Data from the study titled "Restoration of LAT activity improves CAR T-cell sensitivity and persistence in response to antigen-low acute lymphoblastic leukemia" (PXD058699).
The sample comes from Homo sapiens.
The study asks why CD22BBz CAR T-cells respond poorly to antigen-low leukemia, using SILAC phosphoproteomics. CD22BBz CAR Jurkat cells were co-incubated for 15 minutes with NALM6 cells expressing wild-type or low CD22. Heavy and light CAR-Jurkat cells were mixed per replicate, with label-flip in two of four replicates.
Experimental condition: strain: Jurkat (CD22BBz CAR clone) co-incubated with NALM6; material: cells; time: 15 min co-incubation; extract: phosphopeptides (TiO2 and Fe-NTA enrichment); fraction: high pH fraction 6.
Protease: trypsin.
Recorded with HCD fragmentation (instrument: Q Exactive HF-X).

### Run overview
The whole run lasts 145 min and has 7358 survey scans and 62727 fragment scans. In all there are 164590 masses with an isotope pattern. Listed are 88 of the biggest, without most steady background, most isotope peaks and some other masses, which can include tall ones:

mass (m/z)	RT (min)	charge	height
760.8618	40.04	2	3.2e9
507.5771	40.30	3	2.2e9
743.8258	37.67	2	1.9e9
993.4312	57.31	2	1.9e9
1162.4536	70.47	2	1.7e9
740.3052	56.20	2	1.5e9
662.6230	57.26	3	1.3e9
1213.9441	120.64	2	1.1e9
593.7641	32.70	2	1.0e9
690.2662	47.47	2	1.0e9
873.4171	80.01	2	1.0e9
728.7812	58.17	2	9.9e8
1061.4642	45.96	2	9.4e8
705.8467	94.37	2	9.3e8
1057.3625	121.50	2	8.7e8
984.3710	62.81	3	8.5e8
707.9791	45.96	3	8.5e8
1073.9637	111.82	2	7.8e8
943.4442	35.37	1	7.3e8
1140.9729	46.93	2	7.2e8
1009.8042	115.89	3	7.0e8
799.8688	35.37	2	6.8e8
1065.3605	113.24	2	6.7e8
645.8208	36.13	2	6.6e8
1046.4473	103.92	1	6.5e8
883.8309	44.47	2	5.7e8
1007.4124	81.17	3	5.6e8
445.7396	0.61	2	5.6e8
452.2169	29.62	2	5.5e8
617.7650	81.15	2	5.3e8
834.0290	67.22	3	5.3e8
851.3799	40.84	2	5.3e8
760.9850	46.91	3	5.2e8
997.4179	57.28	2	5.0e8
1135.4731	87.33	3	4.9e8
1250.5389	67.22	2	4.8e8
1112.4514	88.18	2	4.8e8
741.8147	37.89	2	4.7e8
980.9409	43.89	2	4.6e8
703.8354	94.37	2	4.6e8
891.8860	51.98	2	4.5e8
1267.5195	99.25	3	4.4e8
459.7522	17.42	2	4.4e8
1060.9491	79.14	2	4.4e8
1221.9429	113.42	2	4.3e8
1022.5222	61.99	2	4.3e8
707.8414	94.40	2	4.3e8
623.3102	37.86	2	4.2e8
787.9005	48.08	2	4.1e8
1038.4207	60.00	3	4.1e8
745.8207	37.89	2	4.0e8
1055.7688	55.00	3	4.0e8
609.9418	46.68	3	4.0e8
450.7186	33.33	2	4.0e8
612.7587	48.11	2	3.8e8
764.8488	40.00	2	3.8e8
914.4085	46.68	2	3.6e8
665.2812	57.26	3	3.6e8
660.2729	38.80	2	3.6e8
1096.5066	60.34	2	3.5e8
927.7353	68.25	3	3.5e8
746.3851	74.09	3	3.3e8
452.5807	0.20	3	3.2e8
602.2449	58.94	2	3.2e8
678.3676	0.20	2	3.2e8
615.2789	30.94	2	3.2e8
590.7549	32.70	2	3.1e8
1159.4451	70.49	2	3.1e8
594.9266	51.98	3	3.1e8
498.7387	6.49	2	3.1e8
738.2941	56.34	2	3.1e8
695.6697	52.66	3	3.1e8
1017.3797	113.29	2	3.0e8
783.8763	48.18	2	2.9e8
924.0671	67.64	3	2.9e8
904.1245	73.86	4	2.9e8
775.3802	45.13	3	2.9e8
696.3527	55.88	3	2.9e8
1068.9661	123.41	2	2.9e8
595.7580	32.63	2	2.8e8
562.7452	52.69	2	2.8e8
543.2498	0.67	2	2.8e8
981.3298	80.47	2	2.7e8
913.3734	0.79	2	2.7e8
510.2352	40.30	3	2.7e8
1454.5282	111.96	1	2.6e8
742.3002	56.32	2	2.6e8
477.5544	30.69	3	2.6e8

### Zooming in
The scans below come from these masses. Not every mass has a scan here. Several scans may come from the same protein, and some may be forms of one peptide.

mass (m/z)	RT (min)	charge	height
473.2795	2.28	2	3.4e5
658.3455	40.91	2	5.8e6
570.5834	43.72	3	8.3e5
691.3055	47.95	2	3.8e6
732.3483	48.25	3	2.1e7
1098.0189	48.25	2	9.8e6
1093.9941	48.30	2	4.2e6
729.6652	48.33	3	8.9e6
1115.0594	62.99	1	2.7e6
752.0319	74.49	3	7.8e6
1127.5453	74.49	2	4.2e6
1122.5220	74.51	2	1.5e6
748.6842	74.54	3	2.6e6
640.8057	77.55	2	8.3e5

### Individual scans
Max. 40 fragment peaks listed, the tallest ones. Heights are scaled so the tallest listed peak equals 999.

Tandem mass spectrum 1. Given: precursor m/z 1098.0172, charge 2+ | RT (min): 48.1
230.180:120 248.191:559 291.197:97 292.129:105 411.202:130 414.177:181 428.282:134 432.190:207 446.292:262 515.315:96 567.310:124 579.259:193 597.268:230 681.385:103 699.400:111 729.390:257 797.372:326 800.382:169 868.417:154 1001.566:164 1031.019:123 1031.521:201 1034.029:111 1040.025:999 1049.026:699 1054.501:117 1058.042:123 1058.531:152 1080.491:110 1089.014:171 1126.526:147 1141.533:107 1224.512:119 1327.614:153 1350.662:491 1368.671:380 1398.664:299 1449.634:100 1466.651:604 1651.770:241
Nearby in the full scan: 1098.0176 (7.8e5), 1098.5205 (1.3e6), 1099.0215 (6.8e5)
Match: FSGFSAK(+4)PNNSGEAPSS(ph)PTPK(+4), probability 0.85
From: DNA ligase 3 (LIG3, P49916)
Ion assignments:
230.180 120 y2-H2O
248.191 559 y2
291.197 97 SAK(+4) internal
292.129 105 b3
411.202 130 ?
414.177 181 ?
428.282 134 y4-H2O
432.190 207 ?
446.292 262 y4
515.315 96 y5-H3PO4
567.310 124 ?
579.259 193 b6-H2O
597.268 230 b6
681.385 103 ?
699.400 111 y7-H3PO4
729.390 257 b7
797.372 326 y7
800.382 169 ?
868.417 154 y8
1001.566 164 ?
1031.019 123 ?
1031.521 201 ?
1034.029 111 ?
1040.025 999 ?
1049.026 699 precursor-H3PO4^2
1054.501 117 ?
1058.042 123 ?
1058.531 152 ?
1080.491 110 ?
1089.014 171 precursor-H2O^2
1126.526 147 ?
1141.533 107 ?
1224.512 119 ?
1327.614 153 b13
1350.662 491 ?
1368.671 380 y14-H3PO4
1398.664 299 b14
1449.634 100 y14-NH3
1466.651 604 y14
1651.770 241 b17-H3PO4

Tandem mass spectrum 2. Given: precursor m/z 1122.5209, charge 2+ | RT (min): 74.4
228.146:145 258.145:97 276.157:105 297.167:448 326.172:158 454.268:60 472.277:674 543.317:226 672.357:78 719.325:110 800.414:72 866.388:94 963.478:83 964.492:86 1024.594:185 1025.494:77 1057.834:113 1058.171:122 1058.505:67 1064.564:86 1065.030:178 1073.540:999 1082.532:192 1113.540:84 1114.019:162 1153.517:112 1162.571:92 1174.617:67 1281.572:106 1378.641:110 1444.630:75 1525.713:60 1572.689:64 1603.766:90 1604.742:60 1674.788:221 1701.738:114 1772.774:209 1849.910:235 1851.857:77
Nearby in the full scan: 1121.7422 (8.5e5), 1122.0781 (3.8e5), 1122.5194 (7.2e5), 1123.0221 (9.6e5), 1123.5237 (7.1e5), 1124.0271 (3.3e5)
Match: RAS(ph)PNLFSEAQYQEAPVEK, probability 0.99
From: Centrosomal P4.1-associated protein (CPAP, Q9HC77)
Ion assignments:
228.146 145 b2
258.145 97 y2-H2O
276.157 105 y2
297.167 448 b3-H3PO4
326.172 158 PVE internal
454.268 60 y4-H2O
472.277 674 y4
543.317 226 y5
672.357 78 y6
719.325 110 b6
800.414 72 y7
866.388 94 b7
963.478 83 y8
964.492 86 ?
1024.594 185 ?
1025.494 77 ?
1057.834 113 ?
1058.171 122 ?
1058.505 67 ?
1064.564 86 ?
1065.030 178 ?
1073.540 999 precursor-H3PO4^2
1082.532 192 ?
1113.540 84 ?
1114.019 162 precursor-NH3^2
1153.517 112 b10
1162.571 92 y10
1174.617 67 ?
1281.572 106 b11
1378.641 110 y12
1444.630 75 b12
1525.713 60 y13
1572.689 64 b13
1603.766 90 b14-H3PO4
1604.742 60 ?
1674.788 221 b15-H3PO4
1701.738 114 b14
1772.774 209 b15
1849.910 235 y16
1851.857 77 ?

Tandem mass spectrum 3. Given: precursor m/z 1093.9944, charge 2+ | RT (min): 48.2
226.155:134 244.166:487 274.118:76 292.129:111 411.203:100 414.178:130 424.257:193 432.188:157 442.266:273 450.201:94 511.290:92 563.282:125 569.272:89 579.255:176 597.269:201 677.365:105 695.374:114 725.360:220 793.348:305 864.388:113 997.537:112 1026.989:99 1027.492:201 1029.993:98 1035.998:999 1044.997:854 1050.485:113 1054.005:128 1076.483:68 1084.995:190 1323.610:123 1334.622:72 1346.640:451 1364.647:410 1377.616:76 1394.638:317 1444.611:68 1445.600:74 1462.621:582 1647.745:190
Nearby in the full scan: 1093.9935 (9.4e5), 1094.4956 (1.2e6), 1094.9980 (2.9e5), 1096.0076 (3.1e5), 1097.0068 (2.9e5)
Match: FSGFSAKPNNSGEAPSS(ph)PTPK, probability 0.90
From: DNA ligase 3 (LIG3, P49916)
Ion assignments:
226.155 134 y2-H2O
244.166 487 y2
274.118 76 b3-H2O
292.129 111 b3
411.203 100 ?
414.178 130 ?
424.257 193 y4-H2O
432.188 157 ?
442.266 273 y4
450.201 94 ?
511.290 92 y5-H3PO4
563.282 125 ?
569.272 89 b11^2
579.255 176 b6-H2O
597.269 201 b6
677.365 105 ?
695.374 114 y7-H3PO4
725.360 220 b7
793.348 305 y7
864.388 113 y8
997.537 112 ?
1026.989 99 ?
1027.492 201 ?
1029.993 98 ?
1035.998 999 ?
1044.997 854 precursor-H3PO4^2
1050.485 113 b10
1054.005 128 ?
1076.483 68 ?
1084.995 190 precursor-H2O^2
1323.610 123 b13
1334.622 72 ?
1346.640 451 ?
1364.647 410 y14-H3PO4
1377.616 76 b14-NH3
1394.638 317 b14
1444.611 68 y14-H2O
1445.600 74 y14-NH3
1462.621 582 y14
1647.745 190 b17-H3PO4

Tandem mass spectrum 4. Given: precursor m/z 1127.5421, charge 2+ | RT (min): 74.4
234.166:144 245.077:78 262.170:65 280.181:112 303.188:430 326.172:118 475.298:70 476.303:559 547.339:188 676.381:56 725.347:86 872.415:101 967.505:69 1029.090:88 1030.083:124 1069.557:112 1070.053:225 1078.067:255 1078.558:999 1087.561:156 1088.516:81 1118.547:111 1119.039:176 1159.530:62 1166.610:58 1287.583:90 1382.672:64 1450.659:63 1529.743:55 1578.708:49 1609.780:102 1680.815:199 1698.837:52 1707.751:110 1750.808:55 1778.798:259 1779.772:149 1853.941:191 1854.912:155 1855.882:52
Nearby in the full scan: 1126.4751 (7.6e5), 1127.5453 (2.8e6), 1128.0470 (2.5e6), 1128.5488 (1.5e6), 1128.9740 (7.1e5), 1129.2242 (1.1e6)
Match: R(+6)AS(ph)PNLFSEAQYQEAPVEK(+4), probability 0.99
From: Centrosomal P4.1-associated protein (CPAP, Q9HC77)
Ion assignments:
234.166 144 b2
245.077 78 ?
262.170 65 y2-H2O
280.181 112 y2
303.188 430 b3-H3PO4
326.172 118 PVE internal
475.298 70 ?
476.303 559 y4
547.339 188 y5
676.381 56 y6
725.347 86 b6
872.415 101 b7
967.505 69 y8
1029.090 88 ?
1030.083 124 ?
1069.557 112 ?
1070.053 225 ?
1078.067 255 ?
1078.558 999 precursor-H3PO4^2
1087.561 156 ?
1088.516 81 ?
1118.547 111 precursor-H2O^2
1119.039 176 precursor-NH3^2
1159.530 62 b10
1166.610 58 y10
1287.583 90 b11
1382.672 64 y12
1450.659 63 b12
1529.743 55 y13
1578.708 49 b13
1609.780 102 b14-H3PO4
1680.815 199 b15-H3PO4
1698.837 52 ?
1707.751 110 b14
1750.808 55 ?
1778.798 259 b15
1779.772 149 ?
1853.941 191 y16
1854.912 155 ?
1855.882 52 ?

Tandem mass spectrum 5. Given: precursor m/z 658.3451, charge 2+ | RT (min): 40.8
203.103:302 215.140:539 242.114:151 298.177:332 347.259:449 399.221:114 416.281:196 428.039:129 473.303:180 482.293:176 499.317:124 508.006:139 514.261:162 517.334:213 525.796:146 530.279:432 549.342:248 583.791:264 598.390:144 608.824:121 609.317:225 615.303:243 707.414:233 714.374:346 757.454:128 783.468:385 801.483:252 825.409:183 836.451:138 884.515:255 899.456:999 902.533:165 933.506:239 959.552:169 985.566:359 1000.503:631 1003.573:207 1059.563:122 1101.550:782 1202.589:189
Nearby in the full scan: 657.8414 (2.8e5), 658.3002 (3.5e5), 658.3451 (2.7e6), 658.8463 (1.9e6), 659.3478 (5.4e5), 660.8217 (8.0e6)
Match: LTTTGQVTS(ph)PVK(+4), probability 0.99
From: DNA ligase 3 (LIG3, P49916)
Ion assignments:
203.103 302 TT internal
215.140 539 b2
242.114 151 ?
298.177 332 b3-H2O
347.259 449 y3
399.221 114 b4-H2O
416.281 196 y4-H3PO4
428.039 129 ?
473.303 180 ?
482.293 176 ?
499.317 124 ?
508.006 139 ?
514.261 162 y4
517.334 213 y5-H3PO4
525.796 146 ?
530.279 432 ?
549.342 248 ?
583.791 264 ?
598.390 144 ?
608.824 121 ?
609.317 225 ?
615.303 243 y5
707.414 233 ?
714.374 346 y6
757.454 128 ?
783.468 385 ?
801.483 252 y8-H3PO4
825.409 183 y7-NH3
836.451 138 ?
884.515 255 ?
899.456 999 y8
902.533 165 y9-H3PO4
933.506 239 ?
959.552 169 ?
985.566 359 ?
1000.503 631 y9
1003.573 207 y10-H3PO4
1059.563 122 ?
1101.550 782 y10
1202.589 189 y11

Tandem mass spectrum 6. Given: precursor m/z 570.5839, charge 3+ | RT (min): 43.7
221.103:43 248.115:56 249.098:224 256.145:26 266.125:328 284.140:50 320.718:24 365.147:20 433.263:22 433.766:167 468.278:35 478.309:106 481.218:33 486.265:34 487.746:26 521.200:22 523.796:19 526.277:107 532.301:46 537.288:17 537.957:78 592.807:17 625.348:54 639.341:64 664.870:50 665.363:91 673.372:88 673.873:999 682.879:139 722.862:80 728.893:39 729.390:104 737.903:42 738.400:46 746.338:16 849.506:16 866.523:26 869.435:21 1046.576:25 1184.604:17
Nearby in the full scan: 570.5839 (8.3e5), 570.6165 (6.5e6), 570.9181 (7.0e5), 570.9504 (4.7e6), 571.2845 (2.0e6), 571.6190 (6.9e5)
Match: EDS(ph)PQVC(cam)DDK(+4)GPFK(+4), probability 0.45
From: Centrosomal P4.1-associated protein (CPAP, Q9HC77), if the peptide is right
Ion assignments:
221.103 43 ?
248.115 56 ?
249.098 224 ?
256.145 26 ?
266.125 328 ?
284.140 50 ?
320.718 24 ?
365.147 20 ?
433.263 22 ?
433.766 167 ?
468.278 35 ?
478.309 106 ?
481.218 33 ?
486.265 34 ?
487.746 26 y8^2
521.200 22 ?
523.796 19 ?
526.277 107 ?
532.301 46 ?
537.288 17 y9^2
537.957 78 ?
592.807 17 y10-NH3^2
625.348 54 ?
639.341 64 ?
664.870 50 ?
665.363 91 ?
673.372 88 ?
673.873 999 ?
682.879 139 ?
722.862 80 ?
728.893 39 ?
729.390 104 ?
737.903 42 ?
738.400 46 ?
746.338 16 ?
849.506 16 ?
866.523 26 ?
869.435 21 ?
1046.576 25 ?
1184.604 17 y10-NH3

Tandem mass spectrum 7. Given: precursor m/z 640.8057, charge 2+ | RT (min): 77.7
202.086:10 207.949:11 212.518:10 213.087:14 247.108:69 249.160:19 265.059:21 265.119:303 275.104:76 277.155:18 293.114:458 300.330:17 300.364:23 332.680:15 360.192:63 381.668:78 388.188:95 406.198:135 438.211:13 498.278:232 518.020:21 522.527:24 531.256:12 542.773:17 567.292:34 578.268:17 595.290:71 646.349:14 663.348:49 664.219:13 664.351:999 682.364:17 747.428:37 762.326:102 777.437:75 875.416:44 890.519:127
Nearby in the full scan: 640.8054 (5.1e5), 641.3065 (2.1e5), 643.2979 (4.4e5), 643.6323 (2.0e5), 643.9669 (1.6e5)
Match: EYIIPS(ph)PGYR(+6), probability 0.99
From: ATP-binding cassette sub-family C member 5 (ABCC5, O15440)
Ion assignments:
202.086 10 ?
207.949 11 ?
212.518 10 ?
213.087 14 ?
247.108 69 ?
249.160 19 YI-CO internal
265.059 21 PS(ph) internal
265.119 303 a2
275.104 76 b2-H2O
277.155 18 YI internal
293.114 458 b2
300.330 17 ?
300.364 23 ?
332.680 15 y6-H3PO4^2
360.192 63 ?
381.668 78 y6^2
388.188 95 b3-H2O
406.198 135 b3
438.211 13 y7^2
498.278 232 y4
518.020 21 ?
522.527 24 ?
531.256 12 ?
542.773 17 ?
567.292 34 ?
578.268 17 ?
595.290 71 ?
646.349 14 ?
663.348 49 ?
664.219 13 ?
664.351 999 y6-H3PO4
682.364 17 ?
747.428 37 ?
762.326 102 y6
777.437 75 y7-H3PO4
875.416 44 y7
890.519 127 y8-H3PO4

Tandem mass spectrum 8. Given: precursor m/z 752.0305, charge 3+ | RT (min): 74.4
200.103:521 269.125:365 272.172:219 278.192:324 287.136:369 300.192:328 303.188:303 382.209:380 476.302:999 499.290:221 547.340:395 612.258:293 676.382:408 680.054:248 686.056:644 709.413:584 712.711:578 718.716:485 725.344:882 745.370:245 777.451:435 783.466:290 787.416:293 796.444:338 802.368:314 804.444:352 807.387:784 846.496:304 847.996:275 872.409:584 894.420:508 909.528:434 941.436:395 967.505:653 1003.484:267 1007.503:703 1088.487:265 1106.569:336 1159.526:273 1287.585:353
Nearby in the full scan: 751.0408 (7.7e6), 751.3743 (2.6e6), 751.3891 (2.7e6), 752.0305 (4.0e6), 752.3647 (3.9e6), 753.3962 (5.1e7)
Same neutral mass as scan 4, at another charge and at about the same time. Shared peaks include scan 4's b6, b7, b10, b11, y4, y5, y6 and y8.
Match: R(+6)AS(ph)PNLFSEAQYQEAPVEK(+4), probability 0.99
From: Centrosomal P4.1-associated protein (CPAP, Q9HC77)
Ion assignments:
200.103 521 ?
269.125 365 ?
272.172 219 ?
278.192 324 ?
287.136 369 ?
300.192 328 ?
303.188 303 b3-H3PO4
382.209 380 ?
476.302 999 y4
499.290 221 ?
547.340 395 y5
612.258 293 b5
676.382 408 y6
680.054 248 ?
686.056 644 ?
709.413 584 ?
712.711 578 ?
718.716 485 ?
725.344 882 b6
745.370 245 ?
777.451 435 ?
783.466 290 ?
787.416 293 y7-NH3
796.444 338 ?
802.368 314 ?
804.444 352 y7
807.387 784 ?
846.496 304 ?
847.996 275 ?
872.409 584 b7
894.420 508 ?
909.528 434 ?
941.436 395 b8-H2O
967.505 653 y8
1003.484 267 b18-H3PO4^2
1007.503 703 ?
1088.487 265 b9
1106.569 336 ?
1159.526 273 b10
1287.585 353 b11

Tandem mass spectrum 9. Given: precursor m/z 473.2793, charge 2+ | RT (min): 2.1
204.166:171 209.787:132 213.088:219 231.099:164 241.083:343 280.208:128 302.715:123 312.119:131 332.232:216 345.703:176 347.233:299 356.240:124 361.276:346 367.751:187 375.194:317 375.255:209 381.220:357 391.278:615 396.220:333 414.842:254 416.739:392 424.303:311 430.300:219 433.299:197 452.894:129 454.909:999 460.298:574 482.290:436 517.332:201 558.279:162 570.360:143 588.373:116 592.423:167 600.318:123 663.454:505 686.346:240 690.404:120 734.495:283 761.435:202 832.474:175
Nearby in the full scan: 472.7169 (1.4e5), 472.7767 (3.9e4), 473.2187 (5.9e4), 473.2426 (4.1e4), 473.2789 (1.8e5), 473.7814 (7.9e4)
Match: LAAK(+4)S(ph)PIR(+6), probability 0.99
From: Centrosomal P4.1-associated protein (CPAP, Q9HC77)
Ion assignments:
204.166 171 ?
209.787 132 ?
213.088 219 ?
231.099 164 ?
241.083 343 ?
280.208 128 ?
302.715 123 ?
312.119 131 ?
332.232 216 y6-H3PO4^2
345.703 176 y5^2
347.233 299 ?
356.240 124 ?
361.276 346 ?
367.751 187 y7-H3PO4^2
375.194 317 ?
375.255 209 ?
381.220 357 y6^2
391.278 615 y3
396.220 333 ?
414.842 254 ?
416.739 392 y7^2
424.303 311 ?
430.300 219 ?
433.299 197 ?
452.894 129 ?
454.909 999 ?
460.298 574 y4-H3PO4
482.290 436 ?
517.332 201 ?
558.279 162 y4
570.360 143 ?
588.373 116 ?
592.423 167 y5-H3PO4
600.318 123 ?
663.454 505 y6-H3PO4
686.346 240 ?
690.404 120 y5
734.495 283 y7-H3PO4
761.435 202 y6
832.474 175 y7

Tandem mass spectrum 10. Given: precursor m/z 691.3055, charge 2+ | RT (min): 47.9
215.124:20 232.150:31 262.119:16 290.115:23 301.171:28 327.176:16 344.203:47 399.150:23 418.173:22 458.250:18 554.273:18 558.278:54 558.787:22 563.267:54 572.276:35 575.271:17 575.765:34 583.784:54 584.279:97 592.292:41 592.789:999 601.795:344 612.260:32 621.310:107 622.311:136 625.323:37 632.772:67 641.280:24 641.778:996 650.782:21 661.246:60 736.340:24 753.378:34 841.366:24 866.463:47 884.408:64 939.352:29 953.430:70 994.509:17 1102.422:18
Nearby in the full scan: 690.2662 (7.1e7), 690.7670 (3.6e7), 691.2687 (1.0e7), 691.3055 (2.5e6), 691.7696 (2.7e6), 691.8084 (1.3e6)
Match: GS(ph)YQLQAQMNR(+6), probability 0.85
From: WD repeat-containing protein 13 (WDR13, Q9H1Z4)
Ion assignments:
215.124 20 ?
232.150 31 ?
262.119 16 ?
290.115 23 b3-H3PO4
301.171 28 ?
327.176 16 ?
344.203 47 ?
399.150 23 ?
418.173 22 b4-H3PO4
458.250 18 ?
554.273 18 y4
558.278 54 ?
558.787 22 ?
563.267 54 ?
572.276 35 ?
575.271 17 ?
575.765 34 ?
583.784 54 ?
584.279 97 ?
592.292 41 ?
592.789 999 ?
601.795 344 ?
612.260 32 ?
621.310 107 ?
622.311 136 ?
625.323 37 y5
632.772 67 ?
641.280 24 ?
641.778 996 ?
650.782 21 ?
661.246 60 ?
736.340 24 y6-NH3
753.378 34 y6
841.366 24 ?
866.463 47 y7
884.408 64 ?
939.352 29 b8-NH3
953.430 70 ?
994.509 17 y8
1102.422 18 ?

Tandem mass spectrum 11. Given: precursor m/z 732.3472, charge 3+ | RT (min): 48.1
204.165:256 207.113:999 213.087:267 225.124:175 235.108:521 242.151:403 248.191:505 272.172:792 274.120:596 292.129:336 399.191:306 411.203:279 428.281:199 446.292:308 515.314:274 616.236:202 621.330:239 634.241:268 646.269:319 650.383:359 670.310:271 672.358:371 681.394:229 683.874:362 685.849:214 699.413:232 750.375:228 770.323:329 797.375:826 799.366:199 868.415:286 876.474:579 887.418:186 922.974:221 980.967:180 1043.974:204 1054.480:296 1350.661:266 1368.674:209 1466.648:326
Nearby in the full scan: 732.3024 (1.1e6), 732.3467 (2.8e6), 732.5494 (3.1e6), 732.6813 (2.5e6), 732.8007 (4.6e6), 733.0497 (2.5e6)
Same neutral mass as scan 1, in a different charge state and at about the same time. The peaks in common include that scan's b3, y2, y4, y7, y8 and y14.
Match: FSGFSAK(+4)PNNSGEAPSS(ph)PTPK(+4), probability 0.80; FSGFSAK(+4)PNNSGEAPS(ph)SPTPK(+4), probability 0.05
These differ only in where the modification sits.
From: DNA ligase 3 (LIG3, P49916)
Ion assignments under the best match:
204.165 256 AK(+4) internal
207.113 999 a2
213.087 267 ?
225.124 175 ?
235.108 521 b2
242.151 403 ?
248.191 505 y2
272.172 792 ?
274.120 596 b3-H2O
292.129 336 b3
399.191 306 y7^2
411.203 279 ?
428.281 199 y4-H2O
446.292 308 y4
515.314 274 y5-H3PO4
616.236 202 ?
621.330 239 ?
634.241 268 ?
646.269 319 ?
650.383 359 ?
670.310 271 ?
672.358 371 ?
681.394 229 ?
683.874 362 ?
685.849 214 ?
699.413 232 ?
750.375 228 ?
770.323 329 ?
797.375 826 y7
799.366 199 ?
868.415 286 y8
876.474 579 ?
887.418 186 ?
922.974 221 ?
980.967 180 y19^2
1043.974 204 ?
1054.480 296 y10
1350.661 266 ?
1368.674 209 y14-H3PO4
1466.648 326 y14

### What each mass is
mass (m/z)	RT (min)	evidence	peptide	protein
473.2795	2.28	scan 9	LAAK(+4)S(ph)PIR(+6)	CPAP
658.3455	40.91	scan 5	LTTTGQVTS(ph)PVK(+4)	LIG3
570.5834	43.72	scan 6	EDS(ph)PQVC(cam)DDK(+4)GPFK(+4) (only a guess)	CPAP, if the peptide is right
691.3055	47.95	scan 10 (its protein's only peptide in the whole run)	GS(ph)YQLQAQMNR(+6)	WDR13 (rests on one peptide)
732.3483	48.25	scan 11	FSGFSAK(+4)PNNSGEAPSS(ph)PTPK(+4) (site uncertain)	LIG3
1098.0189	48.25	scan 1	FSGFSAK(+4)PNNSGEAPSS(ph)PTPK(+4)	LIG3
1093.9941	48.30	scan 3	FSGFSAKPNNSGEAPSS(ph)PTPK	LIG3
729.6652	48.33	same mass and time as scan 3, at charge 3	FSGFSAKPNNSGEAPSS(ph)PTPK	LIG3
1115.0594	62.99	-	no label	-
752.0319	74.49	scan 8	R(+6)AS(ph)PNLFSEAQYQEAPVEK(+4)	CPAP
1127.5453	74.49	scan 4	R(+6)AS(ph)PNLFSEAQYQEAPVEK(+4)	CPAP
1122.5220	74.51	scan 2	RAS(ph)PNLFSEAQYQEAPVEK	CPAP
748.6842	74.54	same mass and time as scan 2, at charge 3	RAS(ph)PNLFSEAQYQEAPVEK	CPAP
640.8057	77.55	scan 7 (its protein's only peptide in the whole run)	EYIIPS(ph)PGYR(+6)	ABCC5 (rests on one peptide)

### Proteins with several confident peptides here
- Scans 1, 3, 5 and 11: 2 peptides of DNA ligase 3 (LIG3, P49916). These scans cover residues 202-213 and 226-246 of its 1009 residues.
- Scans 2, 4, 8 and 9: 2 peptides of Centrosomal P4.1-associated protein (CPAP, Q9HC77). These scans cover residues 258-276 and 536-543 of its 1338 residues. Scan 6 may belong here too.